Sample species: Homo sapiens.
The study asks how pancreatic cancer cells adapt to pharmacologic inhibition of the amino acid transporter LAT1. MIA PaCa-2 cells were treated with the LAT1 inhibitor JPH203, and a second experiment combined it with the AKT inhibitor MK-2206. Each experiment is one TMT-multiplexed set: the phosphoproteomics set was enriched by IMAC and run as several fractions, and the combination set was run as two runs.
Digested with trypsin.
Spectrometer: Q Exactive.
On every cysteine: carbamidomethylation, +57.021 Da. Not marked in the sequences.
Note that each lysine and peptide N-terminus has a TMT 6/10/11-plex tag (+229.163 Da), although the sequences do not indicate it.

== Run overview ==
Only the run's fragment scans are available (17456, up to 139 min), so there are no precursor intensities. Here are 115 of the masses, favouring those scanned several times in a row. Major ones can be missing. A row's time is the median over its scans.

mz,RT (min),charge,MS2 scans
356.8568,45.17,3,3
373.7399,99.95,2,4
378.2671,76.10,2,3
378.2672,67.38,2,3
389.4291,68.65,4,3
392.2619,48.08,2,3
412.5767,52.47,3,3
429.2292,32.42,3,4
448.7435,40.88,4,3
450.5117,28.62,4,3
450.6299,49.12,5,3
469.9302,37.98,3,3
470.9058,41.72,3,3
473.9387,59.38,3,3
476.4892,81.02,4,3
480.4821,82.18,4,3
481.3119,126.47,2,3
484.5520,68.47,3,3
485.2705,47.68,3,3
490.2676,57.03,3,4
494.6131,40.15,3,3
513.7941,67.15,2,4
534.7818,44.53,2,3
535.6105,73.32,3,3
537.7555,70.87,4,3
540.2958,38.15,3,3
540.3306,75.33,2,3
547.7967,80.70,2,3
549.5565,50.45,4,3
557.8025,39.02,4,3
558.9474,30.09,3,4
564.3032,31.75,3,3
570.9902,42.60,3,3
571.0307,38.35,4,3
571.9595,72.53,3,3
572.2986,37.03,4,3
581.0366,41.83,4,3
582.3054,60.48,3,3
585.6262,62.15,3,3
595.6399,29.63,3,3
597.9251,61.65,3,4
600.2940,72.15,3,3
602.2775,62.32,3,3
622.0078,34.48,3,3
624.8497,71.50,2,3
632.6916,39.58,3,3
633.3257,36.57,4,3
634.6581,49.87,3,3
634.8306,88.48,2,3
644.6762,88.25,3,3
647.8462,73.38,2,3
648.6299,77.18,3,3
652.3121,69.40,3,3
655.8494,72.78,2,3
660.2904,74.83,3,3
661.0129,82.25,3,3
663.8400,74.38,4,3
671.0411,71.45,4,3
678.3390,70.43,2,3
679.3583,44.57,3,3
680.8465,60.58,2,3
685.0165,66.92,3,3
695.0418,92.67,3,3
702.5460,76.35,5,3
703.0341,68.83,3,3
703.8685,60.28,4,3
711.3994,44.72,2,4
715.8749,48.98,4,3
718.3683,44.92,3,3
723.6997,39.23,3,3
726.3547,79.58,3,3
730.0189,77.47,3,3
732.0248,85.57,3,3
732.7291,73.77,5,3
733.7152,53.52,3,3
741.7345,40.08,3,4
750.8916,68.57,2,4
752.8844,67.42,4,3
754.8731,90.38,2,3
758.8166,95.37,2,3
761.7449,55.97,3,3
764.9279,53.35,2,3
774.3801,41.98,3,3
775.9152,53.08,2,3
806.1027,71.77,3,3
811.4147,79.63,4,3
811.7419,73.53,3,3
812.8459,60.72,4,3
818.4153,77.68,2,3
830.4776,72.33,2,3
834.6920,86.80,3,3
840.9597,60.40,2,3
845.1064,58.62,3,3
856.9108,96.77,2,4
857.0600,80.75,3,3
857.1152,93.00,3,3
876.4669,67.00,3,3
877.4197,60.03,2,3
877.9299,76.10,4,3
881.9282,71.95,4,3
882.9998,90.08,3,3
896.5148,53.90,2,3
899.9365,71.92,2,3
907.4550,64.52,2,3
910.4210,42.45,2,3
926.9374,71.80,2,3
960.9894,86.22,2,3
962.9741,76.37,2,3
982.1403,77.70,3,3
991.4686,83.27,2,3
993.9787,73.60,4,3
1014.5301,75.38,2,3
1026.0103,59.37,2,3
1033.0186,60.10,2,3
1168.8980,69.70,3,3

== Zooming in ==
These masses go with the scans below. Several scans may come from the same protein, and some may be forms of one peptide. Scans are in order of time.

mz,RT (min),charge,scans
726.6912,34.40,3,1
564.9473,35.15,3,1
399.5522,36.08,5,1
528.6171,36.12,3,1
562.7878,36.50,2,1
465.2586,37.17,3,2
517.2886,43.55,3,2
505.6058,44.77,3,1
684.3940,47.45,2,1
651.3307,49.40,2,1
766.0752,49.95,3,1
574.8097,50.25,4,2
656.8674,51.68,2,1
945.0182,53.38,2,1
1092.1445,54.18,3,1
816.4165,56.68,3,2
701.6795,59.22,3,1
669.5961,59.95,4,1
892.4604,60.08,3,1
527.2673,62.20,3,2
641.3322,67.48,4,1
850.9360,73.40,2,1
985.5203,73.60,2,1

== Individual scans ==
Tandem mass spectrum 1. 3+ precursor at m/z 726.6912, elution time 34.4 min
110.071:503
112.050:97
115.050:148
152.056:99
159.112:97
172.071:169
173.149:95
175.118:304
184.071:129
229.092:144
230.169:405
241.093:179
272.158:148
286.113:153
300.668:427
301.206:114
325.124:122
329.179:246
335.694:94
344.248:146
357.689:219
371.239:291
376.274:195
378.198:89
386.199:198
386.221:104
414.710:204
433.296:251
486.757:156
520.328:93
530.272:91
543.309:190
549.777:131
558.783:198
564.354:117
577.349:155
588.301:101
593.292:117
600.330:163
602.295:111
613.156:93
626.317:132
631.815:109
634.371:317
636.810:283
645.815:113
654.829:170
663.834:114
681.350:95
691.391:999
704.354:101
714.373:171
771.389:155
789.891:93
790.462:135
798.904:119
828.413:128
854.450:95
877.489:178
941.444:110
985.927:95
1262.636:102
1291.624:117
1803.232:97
Call: RTNS[Phospho]TGGSSGSSVGGGSGK - likely, 65% / RT[Phospho]NSTGGSSGSSVGGGSGK - long shot, 25% / RTNST[Phospho]GGSSGSSVGGGSGK - long shot, 5%
The doubt is over which residue is modified.
Protein: ELKS/Rab6-interacting/CAST family member 1 (ERC1, Q8IUD2)
Interpreted peaks (first sequence): 172.07 int GGG | 230.17 cleaved tag | 335.69 b4-H3PO4++ | 376.27 y1 | 386.22 b5-H3PO4++ | 433.30 y2 | 486.76 b8-H3PO4++ | 520.33 y3 | 530.27 b9-H3PO4++ | 558.78 b10-H3PO4++ | 577.35 y4 | 602.30 b11-H3PO4++ | 634.37 y5 | 645.82 b12-H3PO4++ | 691.39 y6 | 790.46 y7 | 877.49 y8

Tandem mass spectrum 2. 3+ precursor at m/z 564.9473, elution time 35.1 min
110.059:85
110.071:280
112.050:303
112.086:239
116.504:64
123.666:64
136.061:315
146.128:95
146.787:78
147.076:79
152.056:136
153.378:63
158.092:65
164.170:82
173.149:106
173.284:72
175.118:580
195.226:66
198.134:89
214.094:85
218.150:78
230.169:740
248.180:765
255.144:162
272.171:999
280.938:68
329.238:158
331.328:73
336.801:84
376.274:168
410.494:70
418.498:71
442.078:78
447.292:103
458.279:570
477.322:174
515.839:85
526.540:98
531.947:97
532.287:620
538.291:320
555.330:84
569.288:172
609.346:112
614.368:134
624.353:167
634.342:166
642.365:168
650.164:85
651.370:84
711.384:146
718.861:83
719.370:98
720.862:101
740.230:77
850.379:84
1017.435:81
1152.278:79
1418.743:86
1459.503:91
Call: VEPSSQSPGRS[Phospho]PR - very likely, 90% / VEPSSQS[Phospho]PGRSPR - long shot, 5%
The doubt is over which residue is modified.
Protein: ELKS/Rab6-interacting/CAST family member 1 (ERC1, Q8IUD2)
Interpreted peaks (first sequence): 112.09 R-NH3 immonium | 158.09 y1-NH3 | 175.12 y1 | 230.17 cleaved tag | 255.14 y2-NH3 | 272.17 y2 | 329.24 b1 | 458.28 b2 | 532.29 parent-H3PO4+++ | 555.33 b3 | 569.29 y11-H3PO4++ | 614.37 a4 | 624.35 b4-H2O | 642.37 b4 | 651.37 y6-H3PO4 | 711.38 b5-H2O

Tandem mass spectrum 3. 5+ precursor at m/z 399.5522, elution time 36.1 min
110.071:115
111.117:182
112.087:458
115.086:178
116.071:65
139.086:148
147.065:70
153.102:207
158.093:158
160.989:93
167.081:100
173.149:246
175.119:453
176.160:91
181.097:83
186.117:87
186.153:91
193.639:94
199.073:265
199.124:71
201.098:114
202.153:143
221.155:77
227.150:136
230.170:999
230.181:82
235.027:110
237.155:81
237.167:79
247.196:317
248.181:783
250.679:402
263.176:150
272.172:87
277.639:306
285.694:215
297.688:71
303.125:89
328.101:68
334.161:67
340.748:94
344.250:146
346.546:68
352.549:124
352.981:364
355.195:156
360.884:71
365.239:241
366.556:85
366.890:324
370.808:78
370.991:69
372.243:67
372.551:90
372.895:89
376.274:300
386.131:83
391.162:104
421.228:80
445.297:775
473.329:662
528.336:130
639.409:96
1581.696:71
Call: not identified

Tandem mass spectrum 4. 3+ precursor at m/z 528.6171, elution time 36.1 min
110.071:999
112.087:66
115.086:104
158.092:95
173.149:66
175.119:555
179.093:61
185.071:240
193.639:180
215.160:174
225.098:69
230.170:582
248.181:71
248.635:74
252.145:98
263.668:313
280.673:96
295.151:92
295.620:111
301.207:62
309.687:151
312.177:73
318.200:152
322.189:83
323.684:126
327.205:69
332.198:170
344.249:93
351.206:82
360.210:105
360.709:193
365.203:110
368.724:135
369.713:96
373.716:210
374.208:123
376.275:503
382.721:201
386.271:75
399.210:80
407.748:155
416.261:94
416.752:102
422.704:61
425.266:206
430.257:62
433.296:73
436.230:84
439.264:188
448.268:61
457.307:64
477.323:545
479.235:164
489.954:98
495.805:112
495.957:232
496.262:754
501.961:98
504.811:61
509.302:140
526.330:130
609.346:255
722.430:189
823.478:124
Call: RAS[Phospho]HTLLPSHR - near certain, 99%
Protein: Apoptotic chromatin condensation inducer in the nucleus (ACIN1, Q9UKV3)
Interpreted peaks: 110.07 H immonium | 112.09 R-NH3 immonium | 158.09 y1-NH3 | 175.12 y1 | 193.64 b1++ | 225.10 int SH | 230.17 cleaved tag | 248.64 y4++ | 263.67 b3-H3PO4++ | 295.15 y2-NH3 | 312.18 y2 | 332.20 b4-H3PO4++ | 382.72 b5-H3PO4++ | 386.27 b1 | 399.21 y3 | 422.70 b5-H2O++ | 439.26 b6-H3PO4++ | 457.31 b2 | 479.24 y4-NH3 | 495.81 b7-H3PO4++ | 495.96 parent-H3PO4+++ | 496.26 y4 | 526.33 b3-H3PO4 | 609.35 y5 | 722.43 y6 | 823.48 y7

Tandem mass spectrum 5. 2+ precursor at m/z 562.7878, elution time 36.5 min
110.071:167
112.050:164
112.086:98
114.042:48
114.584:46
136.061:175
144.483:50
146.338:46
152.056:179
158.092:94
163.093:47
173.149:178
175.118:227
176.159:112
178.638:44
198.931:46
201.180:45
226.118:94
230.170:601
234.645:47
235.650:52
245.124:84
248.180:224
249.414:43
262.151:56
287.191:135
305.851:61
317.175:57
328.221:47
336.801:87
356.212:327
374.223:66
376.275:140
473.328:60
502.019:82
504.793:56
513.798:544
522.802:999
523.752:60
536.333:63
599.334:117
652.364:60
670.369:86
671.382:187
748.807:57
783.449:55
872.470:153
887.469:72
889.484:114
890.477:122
Call: GS[Phospho]PQAISR - very likely, 95%
Protein: Protein ELYS (AHCTF1, Q8WYP5)
Interpreted peaks: 112.09 R-NH3 immonium | 158.09 y1-NH3 | 175.12 y1 | 230.17 cleaved tag | 245.12 y2-NH3 | 262.15 y2 | 287.19 b1 | 356.21 b2-H3PO4 | 513.80 parent-H3PO4++ | 652.36 b5-H3PO4 | 671.38 y6

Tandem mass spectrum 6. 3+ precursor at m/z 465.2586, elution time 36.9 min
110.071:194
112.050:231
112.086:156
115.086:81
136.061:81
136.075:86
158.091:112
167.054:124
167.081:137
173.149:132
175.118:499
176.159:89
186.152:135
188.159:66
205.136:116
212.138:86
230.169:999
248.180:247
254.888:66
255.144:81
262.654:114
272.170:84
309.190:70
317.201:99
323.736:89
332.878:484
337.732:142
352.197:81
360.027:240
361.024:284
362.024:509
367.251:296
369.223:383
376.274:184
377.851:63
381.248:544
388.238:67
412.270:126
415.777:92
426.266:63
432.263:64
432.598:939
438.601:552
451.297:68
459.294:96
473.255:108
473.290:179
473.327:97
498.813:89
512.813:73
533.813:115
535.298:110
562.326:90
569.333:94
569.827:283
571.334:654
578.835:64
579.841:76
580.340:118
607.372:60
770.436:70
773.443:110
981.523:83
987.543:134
Call: SKSPS[Phospho]PPR - near certain, 98%
Protein: Apoptotic chromatin condensation inducer in the nucleus (ACIN1, Q9UKV3)
Interpreted peaks: 112.09 R-NH3 immonium | 158.09 y1-NH3 | 175.12 y1 | 230.17 cleaved tag | 255.14 y2-NH3 | 272.17 y2 | 317.20 b1 | 337.73 b2++ | 352.20 y3-NH3 | 369.22 y3 | 381.25 b3++ | 432.60 parent-H3PO4+++ | 512.81 b6-H3PO4++ | 535.30 y5-H3PO4

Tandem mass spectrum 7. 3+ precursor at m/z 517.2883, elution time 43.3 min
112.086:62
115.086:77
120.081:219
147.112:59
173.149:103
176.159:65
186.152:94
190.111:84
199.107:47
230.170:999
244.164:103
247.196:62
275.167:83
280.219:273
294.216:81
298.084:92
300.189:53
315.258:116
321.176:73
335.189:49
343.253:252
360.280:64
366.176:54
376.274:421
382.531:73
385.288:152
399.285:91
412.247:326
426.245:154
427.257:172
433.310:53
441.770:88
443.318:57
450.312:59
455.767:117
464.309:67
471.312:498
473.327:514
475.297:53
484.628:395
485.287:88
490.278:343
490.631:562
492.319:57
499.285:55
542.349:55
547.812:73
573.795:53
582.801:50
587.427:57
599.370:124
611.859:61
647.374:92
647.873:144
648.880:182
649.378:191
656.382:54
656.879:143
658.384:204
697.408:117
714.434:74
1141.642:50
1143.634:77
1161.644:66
Call: LQPERGS[Phospho]PK - near certain, 99%
Protein: Apoptotic chromatin condensation inducer in the nucleus (ACIN1, Q9UKV3)
Interpreted peaks: 112.09 R-NH3 immonium | 230.17 cleaved tag | 300.19 y4-H3PO4++ | 315.26 a1 | 343.25 b1 | 376.27 y1 | 427.26 b5++ | 443.32 a2 | 455.77 b6++ | 471.31 b2 | 473.33 y2 | 484.63 parent-H3PO4+++ | 490.28 b7-H3PO4++ | 542.35 y3-H3PO4 | 599.37 y4-H3PO4 | 697.41 b4

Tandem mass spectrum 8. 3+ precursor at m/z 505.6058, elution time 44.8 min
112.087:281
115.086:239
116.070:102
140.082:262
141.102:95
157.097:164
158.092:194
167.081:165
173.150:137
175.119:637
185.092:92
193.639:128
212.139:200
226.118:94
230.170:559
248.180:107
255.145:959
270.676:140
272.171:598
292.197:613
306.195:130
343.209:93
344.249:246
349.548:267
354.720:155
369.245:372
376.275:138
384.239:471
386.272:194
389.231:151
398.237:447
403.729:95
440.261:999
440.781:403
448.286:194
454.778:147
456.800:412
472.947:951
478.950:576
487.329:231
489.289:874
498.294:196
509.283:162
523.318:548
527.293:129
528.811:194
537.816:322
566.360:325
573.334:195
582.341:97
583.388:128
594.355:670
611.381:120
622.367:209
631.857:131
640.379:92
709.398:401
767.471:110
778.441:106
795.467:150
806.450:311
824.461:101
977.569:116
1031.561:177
Call: RPGAPSLS[Phospho]PAPR - very likely, 95%
Protein: DDB1- and CUL4-associated factor 10 (DCAF10, Q5QP82)
Interpreted peaks: 112.09 R-NH3 immonium | 157.10 int PS-CO | 158.09 y1-NH3 | 167.08 int PS-H2O | 175.12 y1 | 185.09 int PS | 193.64 b1++ | 226.12 int PGA | 230.17 cleaved tag | 255.15 y2-NH3 | 270.68 b3++ | 272.17 y2 | 306.20 b4++ | 343.21 y3 | 354.72 b5++ | 386.27 b1 | 389.23 b6-H2O++ | 398.24 b6++ | 403.73 y8-H3PO4++ | 440.26 y4 | 454.78 b7++ | 472.95 parent-H3PO4+++ | 489.29 b8-H3PO4++ | 509.28 y5-H3PO4 | 523.32 b3-NH3 | 537.82 b9-H3PO4++ | 573.33 b10-H3PO4++ | 583.39 a4 | 594.36 b4-NH3 | 611.38 b4 | 622.37 y6-H3PO4 | 709.40 y7-H3PO4 | 767.47 a6 | 778.44 b6-NH3 | 795.47 b6 | 806.45 y8-H3PO4 | 977.57 b8-H3PO4 | 1031.56 y11-H3PO4

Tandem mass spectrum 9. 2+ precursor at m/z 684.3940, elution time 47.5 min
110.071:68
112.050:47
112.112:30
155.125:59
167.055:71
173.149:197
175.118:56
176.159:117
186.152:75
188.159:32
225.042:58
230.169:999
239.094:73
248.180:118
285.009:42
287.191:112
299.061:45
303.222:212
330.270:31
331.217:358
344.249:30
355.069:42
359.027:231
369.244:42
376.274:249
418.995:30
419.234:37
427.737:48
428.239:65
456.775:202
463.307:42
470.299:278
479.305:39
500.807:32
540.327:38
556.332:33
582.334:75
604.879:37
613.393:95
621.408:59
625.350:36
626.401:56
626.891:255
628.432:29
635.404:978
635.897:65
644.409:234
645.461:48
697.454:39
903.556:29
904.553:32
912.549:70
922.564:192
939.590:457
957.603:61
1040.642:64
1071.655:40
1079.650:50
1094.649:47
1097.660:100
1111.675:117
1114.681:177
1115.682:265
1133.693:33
Call: TPGAS[Phospho]LRK - very likely, 95%
Protein: Neurofibromin (NF1, P21359)
Interpreted peaks: 230.17 cleaved tag | 303.22 a1 | 331.22 b1 | 376.27 y1 | 470.30 y7-H3PO4++ | 556.33 b4 | 625.35 b5-H3PO4 | 628.43 y3-NH3 | 635.40 parent-H3PO4++ | 645.46 y3 | 939.59 y7-H3PO4

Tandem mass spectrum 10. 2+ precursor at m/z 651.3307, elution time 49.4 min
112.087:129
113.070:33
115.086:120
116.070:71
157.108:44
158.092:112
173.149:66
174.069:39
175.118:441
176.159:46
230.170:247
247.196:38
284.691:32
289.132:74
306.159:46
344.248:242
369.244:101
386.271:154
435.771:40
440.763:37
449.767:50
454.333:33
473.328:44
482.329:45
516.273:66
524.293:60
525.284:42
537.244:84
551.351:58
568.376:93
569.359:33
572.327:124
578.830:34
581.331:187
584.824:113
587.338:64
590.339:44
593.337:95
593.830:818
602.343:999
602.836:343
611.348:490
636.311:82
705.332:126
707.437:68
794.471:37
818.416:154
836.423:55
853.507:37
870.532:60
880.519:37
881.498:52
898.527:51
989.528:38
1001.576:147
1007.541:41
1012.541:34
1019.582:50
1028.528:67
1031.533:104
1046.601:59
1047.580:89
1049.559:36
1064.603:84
Call: RLS[Phospho]VGSSMR - near certain, 98%
Protein: Large neutral amino acids transporter small subunit 4 (SLC43A2, Q8N370)
Interpreted peaks: 112.09 R-NH3 immonium | 157.11 y1-H2O | 158.09 y1-NH3 | 175.12 y1 | 230.17 cleaved tag | 289.13 y2-NH3 | 306.16 y2 | 386.27 b1 | 449.77 b7-H3PO4++ | 482.33 b2-NH3 | 537.24 y5 | 568.38 b3-H3PO4 | 602.34 parent-H3PO4++ | 636.31 y6 | 705.33 y7-H3PO4 | 818.42 y8-H3PO4 | 898.53 b7-H3PO4

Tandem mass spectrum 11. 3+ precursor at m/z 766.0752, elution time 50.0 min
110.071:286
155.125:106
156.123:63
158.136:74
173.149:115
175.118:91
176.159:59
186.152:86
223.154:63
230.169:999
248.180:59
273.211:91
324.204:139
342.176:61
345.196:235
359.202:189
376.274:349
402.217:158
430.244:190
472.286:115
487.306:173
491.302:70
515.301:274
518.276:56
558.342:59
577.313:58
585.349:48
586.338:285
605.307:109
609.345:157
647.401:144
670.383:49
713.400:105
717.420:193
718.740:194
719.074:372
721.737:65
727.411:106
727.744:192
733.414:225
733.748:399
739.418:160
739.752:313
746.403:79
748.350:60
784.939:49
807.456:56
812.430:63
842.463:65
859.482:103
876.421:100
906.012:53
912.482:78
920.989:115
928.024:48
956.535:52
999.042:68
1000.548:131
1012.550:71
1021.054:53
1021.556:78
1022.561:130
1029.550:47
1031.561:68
Call: DGLAPEKTS[Phospho]PDRDK - very likely, 90% / DGLAPEKT[Phospho]SPDRDK - long shot, 10%
The doubt is over which residue is modified.
Protein: Arginine/serine-rich coiled-coil protein 2 (RSRC2, Q7L4I2)
Interpreted peaks (first sequence): 230.17 cleaved tag | 324.20 y3++ | 345.20 b1 | 376.27 y1 | 402.22 b2 | 430.24 y5++ | 487.31 a3 | 491.30 y2 | 515.30 b3 | 558.34 a4 | 585.35 b7++ | 586.34 b4 | 647.40 y3 | 670.38 b9-H3PO4++ | 733.41 parent-H3PO4+++ | 733.75 parent-H3PO4+++ 13C | 812.43 b6 | 859.48 y5 | 1029.55 y7-H3PO4

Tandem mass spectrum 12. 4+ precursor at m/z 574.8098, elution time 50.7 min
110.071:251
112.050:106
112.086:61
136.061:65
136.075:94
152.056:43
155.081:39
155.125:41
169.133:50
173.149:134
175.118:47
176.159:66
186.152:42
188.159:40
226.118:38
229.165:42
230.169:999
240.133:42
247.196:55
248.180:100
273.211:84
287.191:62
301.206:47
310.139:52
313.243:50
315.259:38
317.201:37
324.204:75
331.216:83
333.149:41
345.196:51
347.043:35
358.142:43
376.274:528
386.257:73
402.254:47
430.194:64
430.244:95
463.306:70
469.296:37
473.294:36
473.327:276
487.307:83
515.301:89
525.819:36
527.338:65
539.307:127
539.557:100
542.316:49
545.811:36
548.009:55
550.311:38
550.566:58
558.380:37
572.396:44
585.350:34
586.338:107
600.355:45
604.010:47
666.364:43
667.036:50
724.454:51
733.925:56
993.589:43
The same neutral mass as scan 11, at another charge. Recurring here: scan 11's b1, b3, b4, b7++, y1, y3++ and y5++.
Call: DGLAPEKTS[Phospho]PDRDK - likely, 80% / DGLAPEKT[Phospho]SPDRDK - long shot, 15%
The doubt is over which residue is modified.
Protein: Arginine/serine-rich coiled-coil protein 2 (RSRC2, Q7L4I2)
Interpreted peaks (first sequence): 112.09 R-NH3 immonium | 230.17 cleaved tag | 317.20 a1 | 324.20 y3++ | 345.20 b1 | 376.27 y1 | 430.24 y5++ | 473.29 y2-H2O | 487.31 a3 | 515.30 b3 | 550.31 parent-H3PO4++++ | 550.57 parent-H3PO4++++ 13C | 585.35 b7++ | 586.34 b4

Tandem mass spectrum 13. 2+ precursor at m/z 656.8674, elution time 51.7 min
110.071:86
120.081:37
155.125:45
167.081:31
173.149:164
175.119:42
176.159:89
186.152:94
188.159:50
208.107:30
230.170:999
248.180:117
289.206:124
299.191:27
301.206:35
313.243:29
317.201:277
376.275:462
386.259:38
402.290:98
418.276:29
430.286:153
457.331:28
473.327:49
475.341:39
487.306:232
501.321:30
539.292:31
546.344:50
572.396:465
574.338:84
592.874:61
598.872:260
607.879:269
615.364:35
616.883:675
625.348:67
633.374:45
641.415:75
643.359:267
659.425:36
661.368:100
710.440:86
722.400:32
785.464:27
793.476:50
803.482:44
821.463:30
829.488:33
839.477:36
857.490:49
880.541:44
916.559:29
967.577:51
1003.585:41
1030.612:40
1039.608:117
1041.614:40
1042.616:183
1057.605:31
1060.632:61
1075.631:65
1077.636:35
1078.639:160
Call: SLGSS[Phospho]PVK - near certain, 98%
Protein: Retroelement silencing factor 1 (RESF1, Q9HCM1)
Interpreted peaks: 230.17 cleaved tag | 289.21 a1 | 317.20 b1 | 376.28 y1 | 402.29 a2 | 430.29 b2 | 457.33 y2-H2O | 475.34 y2 | 487.31 b3 | 546.34 a4 | 572.40 y3 | 574.34 b4 | 607.88 parent-H3PO4++ | 641.42 y4-H3PO4 | 643.36 b5-H3PO4 | 785.46 y6-H3PO4 | 839.48 b7-H3PO4

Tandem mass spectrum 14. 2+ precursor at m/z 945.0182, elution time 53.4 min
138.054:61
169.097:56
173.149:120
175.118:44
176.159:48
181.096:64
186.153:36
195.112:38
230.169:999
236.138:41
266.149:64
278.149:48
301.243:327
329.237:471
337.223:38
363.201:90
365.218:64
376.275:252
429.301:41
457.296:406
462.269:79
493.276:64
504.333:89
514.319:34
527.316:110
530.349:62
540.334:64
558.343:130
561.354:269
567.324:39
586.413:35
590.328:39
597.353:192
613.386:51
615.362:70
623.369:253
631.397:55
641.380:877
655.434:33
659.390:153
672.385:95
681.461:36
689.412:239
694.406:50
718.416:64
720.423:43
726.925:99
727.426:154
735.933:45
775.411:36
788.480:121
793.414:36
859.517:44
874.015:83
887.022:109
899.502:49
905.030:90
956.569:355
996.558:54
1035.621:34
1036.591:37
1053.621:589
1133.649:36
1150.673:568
Call: VQTT[Phospho]PPPAVQGQK - near certain, 99%
Protein: AP2-associated protein kinase 1 (AAK1, Q2M2I8)
Interpreted peaks: 169.10 int PA | 195.11 int PP | 230.17 cleaved tag | 266.15 int PPA | 301.24 a1 | 329.24 b1 | 363.20 int PPPA | 365.22 int PPAV | 376.28 y1 | 429.30 a2 | 457.30 b2 | 462.27 int PPPAV | 493.28 int PPAVQ | 504.33 y2 | 527.32 y8++ | 530.35 a3 | 540.33 b3-H2O | 558.34 b3 | 561.35 y3 | 567.32 y9-NH3++ | 590.33 int PPPAVQ | 641.38 b4-H3PO4 | 672.39 y4-NH3 | 689.41 y4 | 788.48 y5 | 859.52 y6 | 956.57 y7 | 1036.59 y8-NH3 | 1053.62 y8 | 1133.65 y9-NH3 | 1150.67 y9

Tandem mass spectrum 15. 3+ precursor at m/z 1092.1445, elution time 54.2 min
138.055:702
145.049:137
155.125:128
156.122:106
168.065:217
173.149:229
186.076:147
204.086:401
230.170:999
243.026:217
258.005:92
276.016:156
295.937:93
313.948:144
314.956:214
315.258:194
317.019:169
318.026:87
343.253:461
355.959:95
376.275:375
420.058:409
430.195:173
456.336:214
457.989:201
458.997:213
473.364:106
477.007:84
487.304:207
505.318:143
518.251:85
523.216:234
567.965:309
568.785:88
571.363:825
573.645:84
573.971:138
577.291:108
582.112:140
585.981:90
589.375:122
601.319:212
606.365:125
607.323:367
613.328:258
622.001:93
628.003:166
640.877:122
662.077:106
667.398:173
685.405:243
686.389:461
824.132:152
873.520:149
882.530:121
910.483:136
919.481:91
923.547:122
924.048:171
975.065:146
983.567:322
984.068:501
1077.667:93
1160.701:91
Call: no confident match

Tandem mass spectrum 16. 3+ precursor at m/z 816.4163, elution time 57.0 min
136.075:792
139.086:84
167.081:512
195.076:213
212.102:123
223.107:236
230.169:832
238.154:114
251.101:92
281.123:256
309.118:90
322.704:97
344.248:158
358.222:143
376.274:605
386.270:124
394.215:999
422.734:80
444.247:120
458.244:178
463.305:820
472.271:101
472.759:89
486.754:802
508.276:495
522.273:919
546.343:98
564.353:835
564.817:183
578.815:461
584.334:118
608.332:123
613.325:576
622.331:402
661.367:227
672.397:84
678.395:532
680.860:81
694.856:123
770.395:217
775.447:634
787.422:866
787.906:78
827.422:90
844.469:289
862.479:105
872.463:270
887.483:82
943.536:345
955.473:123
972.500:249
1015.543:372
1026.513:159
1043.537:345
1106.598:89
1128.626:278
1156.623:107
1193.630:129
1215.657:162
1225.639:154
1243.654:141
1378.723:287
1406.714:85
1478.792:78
Call: RSQAN[Deamidated]GAGALS[Phospho]YVSPNTSK - very likely, 90%
Protein: Poly(A)-specific ribonuclease PARN (PARN, O95453)
Interpreted peaks: 136.08 Y immonium | 212.10 int PN | 230.17 cleaved tag | 376.27 y1 | 386.27 b1 | 394.22 b5++ | 458.24 b7++ | 463.31 y2 | 472.27 y7-H2O++ | 472.76 y7-NH3++ | 486.75 b8++ | 522.27 b9++ | 546.34 y3-H2O | 564.35 y3 | 578.82 b10++ | 584.33 b3-NH3 | 613.33 b11-H3PO4++ | 661.37 y4-NH3 | 672.40 b4 | 678.40 y4 | 694.86 b12-H3PO4++ | 770.40 b5-NH3 | 775.45 y5 | 787.42 b5 | 787.91 b14-H3PO4++ | 827.42 b6-NH3 | 844.47 y6-H2O | 862.48 y6 | 943.54 y7-H2O | 955.47 b8-NH3 | 972.50 b8 | 1015.54 a9 | 1026.51 b9-NH3 | 1043.54 b9 | 1106.60 y8-H2O | 1128.63 a10 | 1156.62 b10 | 1193.63 y9-H3PO4 | 1225.64 b11-H3PO4

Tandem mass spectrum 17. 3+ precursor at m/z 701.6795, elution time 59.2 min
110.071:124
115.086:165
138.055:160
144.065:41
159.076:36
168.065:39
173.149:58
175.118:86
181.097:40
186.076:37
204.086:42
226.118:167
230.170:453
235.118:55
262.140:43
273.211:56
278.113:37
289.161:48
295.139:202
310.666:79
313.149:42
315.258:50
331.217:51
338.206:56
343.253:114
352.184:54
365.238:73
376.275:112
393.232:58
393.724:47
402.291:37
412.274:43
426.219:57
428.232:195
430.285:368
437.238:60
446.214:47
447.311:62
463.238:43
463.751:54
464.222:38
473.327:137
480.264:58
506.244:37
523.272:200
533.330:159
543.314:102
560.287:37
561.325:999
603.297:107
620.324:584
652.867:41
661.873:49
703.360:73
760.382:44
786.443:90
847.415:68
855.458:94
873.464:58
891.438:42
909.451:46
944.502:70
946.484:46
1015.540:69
Call: LSMPQSAAVSTT[Phospho]PPHNR - near certain, 98%
Protein: Ral GTPase-activating protein subunit beta (RALGAPB, Q86X10)
Interpreted peaks: 110.07 H immonium | 159.08 int SA | 175.12 y1 | 226.12 int PQ | 230.17 cleaved tag | 235.12 int PH | 262.14 y4++ | 289.16 y2 | 295.14 int PQS-H2O | 310.67 y5++ | 313.15 int PQS | 315.26 a1 | 343.25 b1 | 352.18 y6-H3PO4++ | 402.29 a2 | 412.27 b2-H2O | 426.22 y3 | 430.29 b2 | 446.21 int PPHN | 506.24 y4-NH3 | 523.27 y4 | 533.33 a3 | 543.31 b3-H2O | 561.33 b3 | 603.30 y5-NH3 | 620.32 y5 | 703.36 y6-H3PO4 | 786.44 b5 | 855.46 b6-H2O | 873.46 b6 | 891.44 y8-H3PO4 | 944.50 b7 | 1015.54 b8

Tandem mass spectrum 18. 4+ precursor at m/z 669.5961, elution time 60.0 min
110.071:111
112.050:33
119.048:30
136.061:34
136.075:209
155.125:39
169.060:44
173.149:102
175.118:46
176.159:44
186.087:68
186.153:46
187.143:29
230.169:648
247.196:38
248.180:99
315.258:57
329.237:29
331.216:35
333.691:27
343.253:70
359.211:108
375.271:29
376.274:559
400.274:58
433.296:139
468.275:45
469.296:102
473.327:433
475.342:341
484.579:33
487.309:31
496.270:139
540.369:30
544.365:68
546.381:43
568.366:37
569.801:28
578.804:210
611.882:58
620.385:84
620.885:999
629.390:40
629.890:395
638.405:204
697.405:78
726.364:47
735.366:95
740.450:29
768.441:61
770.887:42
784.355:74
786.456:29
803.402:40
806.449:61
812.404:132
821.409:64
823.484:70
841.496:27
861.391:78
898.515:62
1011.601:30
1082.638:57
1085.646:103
Call: EHPGRPPSS[Phospho]PTDATIGQYVK - likely, 80% / EHPGRPPS[Phospho]SPTDATIGQYVK - long shot, 15%
The doubt is over which residue is modified.
Protein: KN motif and ankyrin repeat domain-containing protein 4 (KANK4, Q5T7N3)
Interpreted peaks (first sequence): 110.07 H immonium | 136.08 Y immonium | 230.17 cleaved tag | 331.22 a1 | 359.21 b1 | 376.27 y1 | 468.28 a2 | 475.34 y2 | 496.27 b2 | 578.80 b9-H3PO4++ | 638.41 y3 | 735.37 b12-H3PO4++ | 770.89 b13-H3PO4++ | 784.36 b12++ | 806.45 b5 | 821.41 b14-H3PO4++ | 823.48 y5 | 861.39 b14-H2O++

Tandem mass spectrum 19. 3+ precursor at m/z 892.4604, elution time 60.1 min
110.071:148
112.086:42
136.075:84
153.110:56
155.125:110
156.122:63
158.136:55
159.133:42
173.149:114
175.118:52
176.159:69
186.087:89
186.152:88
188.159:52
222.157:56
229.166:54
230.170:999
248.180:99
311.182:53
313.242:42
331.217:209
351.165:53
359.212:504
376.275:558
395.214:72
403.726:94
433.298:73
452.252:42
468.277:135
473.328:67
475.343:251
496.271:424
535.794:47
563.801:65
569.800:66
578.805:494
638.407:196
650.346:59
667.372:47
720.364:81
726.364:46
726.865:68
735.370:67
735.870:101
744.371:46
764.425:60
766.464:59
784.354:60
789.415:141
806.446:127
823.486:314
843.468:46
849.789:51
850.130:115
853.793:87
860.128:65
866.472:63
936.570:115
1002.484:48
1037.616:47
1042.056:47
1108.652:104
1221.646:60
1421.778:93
Call: EHPGRPPSS[Phospho]PTDATIGQYVK - very likely, 95% / EHPGRPPS[Phospho]SPTDATIGQYVK - long shot, 5%
The doubt is over which residue is modified.
Protein: KN motif and ankyrin repeat domain-containing protein 4 (KANK4, Q5T7N3)
Interpreted peaks (first sequence): 110.07 H immonium | 112.09 R-NH3 immonium | 136.08 Y immonium | 186.09 int GQ | 230.17 cleaved tag | 311.18 int PGR | 331.22 a1 | 359.21 b1 | 376.28 y1 | 395.21 b5-NH3++ | 403.73 b5++ | 452.25 b6++ | 468.28 a2 | 475.34 y2 | 496.27 b2 | 578.81 b9-H3PO4++ | 638.41 y3 | 650.35 b4 | 735.37 b12-H3PO4++ | 735.87 b12-H3PO4++ 13C | 766.46 y4 | 784.35 b12++ | 789.42 b5-NH3 | 806.45 b5 | 823.49 y5 | 936.57 y6 | 1037.62 y7 | 1108.65 y8 | 1421.78 y11

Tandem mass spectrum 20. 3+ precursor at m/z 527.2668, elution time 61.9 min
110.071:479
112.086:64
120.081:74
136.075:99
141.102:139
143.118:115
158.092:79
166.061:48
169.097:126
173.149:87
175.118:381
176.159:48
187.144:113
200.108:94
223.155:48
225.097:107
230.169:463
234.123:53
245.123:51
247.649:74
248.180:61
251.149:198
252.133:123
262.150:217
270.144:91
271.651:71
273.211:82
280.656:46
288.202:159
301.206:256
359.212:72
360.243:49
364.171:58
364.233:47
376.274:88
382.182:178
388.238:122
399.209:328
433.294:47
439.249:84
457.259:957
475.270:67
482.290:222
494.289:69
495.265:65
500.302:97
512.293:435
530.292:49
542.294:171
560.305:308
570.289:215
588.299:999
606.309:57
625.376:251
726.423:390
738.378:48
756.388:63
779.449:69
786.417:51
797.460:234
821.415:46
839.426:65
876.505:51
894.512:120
Call: ASS[Phospho]MPATLLHSR - near certain, 98%
Protein: KN motif and ankyrin repeat domain-containing protein 4 (KANK4, Q5T7N3)
Interpreted peaks: 110.07 H immonium | 112.09 R-NH3 immonium | 141.10 int PA-CO | 158.09 y1-NH3 | 169.10 int PA | 175.12 y1 | 200.11 y3++ | 223.16 int LH-CO | 225.10 int HS | 230.17 cleaved tag | 245.12 y2-NH3 | 251.15 int LH | 252.13 int PAT-H2O | 262.15 y2 | 270.14 int PAT | 273.21 a1 | 301.21 b1 | 360.24 a2 | 364.23 int LLH | 382.18 y3-NH3 | 388.24 b2 | 399.21 y3 | 439.25 y8-NH3++ | 457.26 b3-H3PO4 | 495.27 y4-NH3 | 512.29 y4 | 588.30 b4-H3PO4 | 625.38 y5 | 726.42 y6 | 756.39 b6-H3PO4 | 779.45 y7-H2O | 797.46 y7 | 876.51 y8-H2O | 894.51 y8

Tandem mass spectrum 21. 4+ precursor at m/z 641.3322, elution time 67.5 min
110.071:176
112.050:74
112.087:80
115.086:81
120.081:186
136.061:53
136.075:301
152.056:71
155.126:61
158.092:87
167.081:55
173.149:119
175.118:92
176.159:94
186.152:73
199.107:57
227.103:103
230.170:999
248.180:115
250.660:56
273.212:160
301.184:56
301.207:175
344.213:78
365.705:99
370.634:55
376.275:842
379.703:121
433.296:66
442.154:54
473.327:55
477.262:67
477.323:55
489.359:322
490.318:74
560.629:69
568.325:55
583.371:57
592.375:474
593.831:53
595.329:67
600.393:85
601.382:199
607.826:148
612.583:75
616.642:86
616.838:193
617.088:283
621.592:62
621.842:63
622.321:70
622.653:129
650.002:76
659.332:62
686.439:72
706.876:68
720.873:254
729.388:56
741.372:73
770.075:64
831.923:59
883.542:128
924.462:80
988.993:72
Call: NREELGFRPEYSAS[Phospho]QLK - likely, 65% / NREELGFRPEYS[Phospho]ASQLK - long shot, 20%
The doubt is over which residue is modified.
Protein: Poly [ADP-ribose] polymerase 1 (PARP1, P09874)
Interpreted peaks (first sequence): 112.09 R-NH3 immonium | 120.08 F immonium | 136.08 Y immonium | 230.17 cleaved tag | 250.66 b2++ | 344.21 b1 | 376.28 y1 | 379.70 b4++ | 489.36 y2 | 600.39 y3-NH3 | 607.83 b8-NH3++ | 616.84 parent-H3PO4++++ | 617.09 parent-H3PO4++++ 13C | 686.44 y4-H3PO4 | 720.87 b10-NH3++ | 729.39 b10++ | 741.37 b4-NH3

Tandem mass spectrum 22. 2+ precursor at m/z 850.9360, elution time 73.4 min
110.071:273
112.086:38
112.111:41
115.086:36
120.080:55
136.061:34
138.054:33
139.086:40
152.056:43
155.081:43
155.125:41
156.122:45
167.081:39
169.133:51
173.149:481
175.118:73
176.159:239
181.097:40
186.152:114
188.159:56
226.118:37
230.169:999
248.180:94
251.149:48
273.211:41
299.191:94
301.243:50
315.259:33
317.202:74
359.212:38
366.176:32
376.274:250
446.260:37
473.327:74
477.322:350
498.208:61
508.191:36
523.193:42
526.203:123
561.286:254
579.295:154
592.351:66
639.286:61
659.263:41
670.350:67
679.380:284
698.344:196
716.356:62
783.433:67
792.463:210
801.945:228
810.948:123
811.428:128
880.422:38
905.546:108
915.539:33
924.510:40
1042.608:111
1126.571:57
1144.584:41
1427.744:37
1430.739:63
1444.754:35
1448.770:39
Call: S[Phospho]FDHLISDTK - near certain, 99%
Protein: Neurofibromin (NF1, P21359)
Interpreted peaks: 110.07 H immonium | 120.08 F immonium | 230.17 cleaved tag | 366.18 int DHL | 376.27 y1 | 446.26 b2-H3PO4 | 477.32 y2 | 561.29 b3-H3PO4 | 592.35 y3 | 659.26 b3 | 679.38 y4 | 698.34 b4-H3PO4 | 792.46 y5 | 801.95 parent-H3PO4++ | 811.43 b5-H3PO4 | 905.55 y6 | 924.51 b6-H3PO4 | 1042.61 y7 | 1126.57 b8-H3PO4

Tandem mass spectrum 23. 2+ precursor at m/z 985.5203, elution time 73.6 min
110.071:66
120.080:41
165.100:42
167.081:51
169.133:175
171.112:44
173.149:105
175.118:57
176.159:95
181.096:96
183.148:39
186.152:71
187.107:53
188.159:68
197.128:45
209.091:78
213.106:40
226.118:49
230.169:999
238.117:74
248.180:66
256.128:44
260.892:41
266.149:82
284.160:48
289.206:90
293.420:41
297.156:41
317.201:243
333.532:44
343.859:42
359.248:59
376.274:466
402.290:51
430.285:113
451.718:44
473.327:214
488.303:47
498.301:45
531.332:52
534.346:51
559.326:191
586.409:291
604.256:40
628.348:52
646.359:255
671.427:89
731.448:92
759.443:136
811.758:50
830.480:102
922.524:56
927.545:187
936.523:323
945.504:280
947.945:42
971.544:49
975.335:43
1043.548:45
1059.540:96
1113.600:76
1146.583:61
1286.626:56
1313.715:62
Call: SLESLADGGSAS[Phospho]PIK - very likely, 95%
Protein: Fanconi anemia group E protein (FANCE, Q9HB96)
Interpreted peaks: 230.17 cleaved tag | 289.21 a1 | 317.20 b1 | 359.25 y1-NH3 | 376.27 y1 | 402.29 a2 | 430.29 b2 | 531.33 a3 | 559.33 b3 | 586.41 y3 | 628.35 b4-H2O | 646.36 b4 | 731.45 a5 | 759.44 b5 | 830.48 b6 | 927.55 y8-H3PO4 | 936.52 parent-H3PO4++ | 945.50 b7 | 1059.54 b9 | 1113.60 y10-H3PO4 | 1146.58 b10 | 1286.63 b12-H3PO4 | 1313.72 y12-H3PO4

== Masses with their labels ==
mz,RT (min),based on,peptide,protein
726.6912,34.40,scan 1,RTNS[Phospho]TGGSSGSSVGGGSGK (site uncertain),ERC1
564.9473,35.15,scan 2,VEPSSQSPGRS[Phospho]PR (site uncertain),ERC1
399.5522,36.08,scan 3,unknown,-
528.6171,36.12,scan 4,RAS[Phospho]HTLLPSHR,ACIN1
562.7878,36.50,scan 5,GS[Phospho]PQAISR,AHCTF1
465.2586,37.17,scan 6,SKSPS[Phospho]PPR,ACIN1
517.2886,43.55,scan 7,LQPERGS[Phospho]PK,ACIN1
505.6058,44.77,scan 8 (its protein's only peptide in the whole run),RPGAPSLS[Phospho]PAPR,DCAF10 (rests on one peptide)
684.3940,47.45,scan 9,TPGAS[Phospho]LRK,NF1
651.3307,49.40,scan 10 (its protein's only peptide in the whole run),RLS[Phospho]VGSSMR,SLC43A2 (rests on one peptide)
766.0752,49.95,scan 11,DGLAPEKTS[Phospho]PDRDK (site uncertain),RSRC2
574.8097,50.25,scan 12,DGLAPEKTS[Phospho]PDRDK (site uncertain),RSRC2
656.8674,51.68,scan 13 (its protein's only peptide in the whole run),SLGSS[Phospho]PVK,RESF1 (rests on one peptide)
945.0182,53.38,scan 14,VQTT[Phospho]PPPAVQGQK,AAK1
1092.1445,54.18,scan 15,unknown,-
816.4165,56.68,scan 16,RSQAN[Deamidated]GAGALS[Phospho]YVSPNTSK,PARN
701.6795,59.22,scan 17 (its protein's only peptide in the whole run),LSMPQSAAVSTT[Phospho]PPHNR,RALGAPB (rests on one peptide)
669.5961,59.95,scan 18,EHPGRPPSS[Phospho]PTDATIGQYVK (site uncertain),KANK4
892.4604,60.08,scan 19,EHPGRPPSS[Phospho]PTDATIGQYVK (site uncertain),KANK4
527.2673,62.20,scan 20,ASS[Phospho]MPATLLHSR,KANK4
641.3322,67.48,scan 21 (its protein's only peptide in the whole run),NREELGFRPEYSAS[Phospho]QLK (site uncertain),PARP1 (rests on one peptide)
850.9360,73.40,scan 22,S[Phospho]FDHLISDTK,NF1
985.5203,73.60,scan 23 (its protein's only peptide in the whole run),SLESLADGGSAS[Phospho]PIK,FANCE (rests on one peptide)

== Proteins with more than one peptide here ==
- Scans 1 and 2: 2 peptides of ELKS/Rab6-interacting/CAST family member 1 (ERC1, Q8IUD2). These scans cover residues 11-23 and 34-52 of its 1116 residues.
- Scans 4, 6 and 7: 3 peptides of Apoptotic chromatin condensation inducer in the nucleus (ACIN1, Q9UKV3). These scans cover residues 384-391, 559-569 and 723-731 of its 1341 residues.
- Scans 9 and 22: 2 peptides of Neurofibromin (NF1, P21359). These scans cover residues 653-660 and 2543-2552 of its 2839 residues.
- Scans 18, 19 and 20: 2 peptides of KN motif and ankyrin repeat domain-containing protein 4 (KANK4, Q5T7N3). These scans cover residues 162-173 and 546-565 of its 995 residues.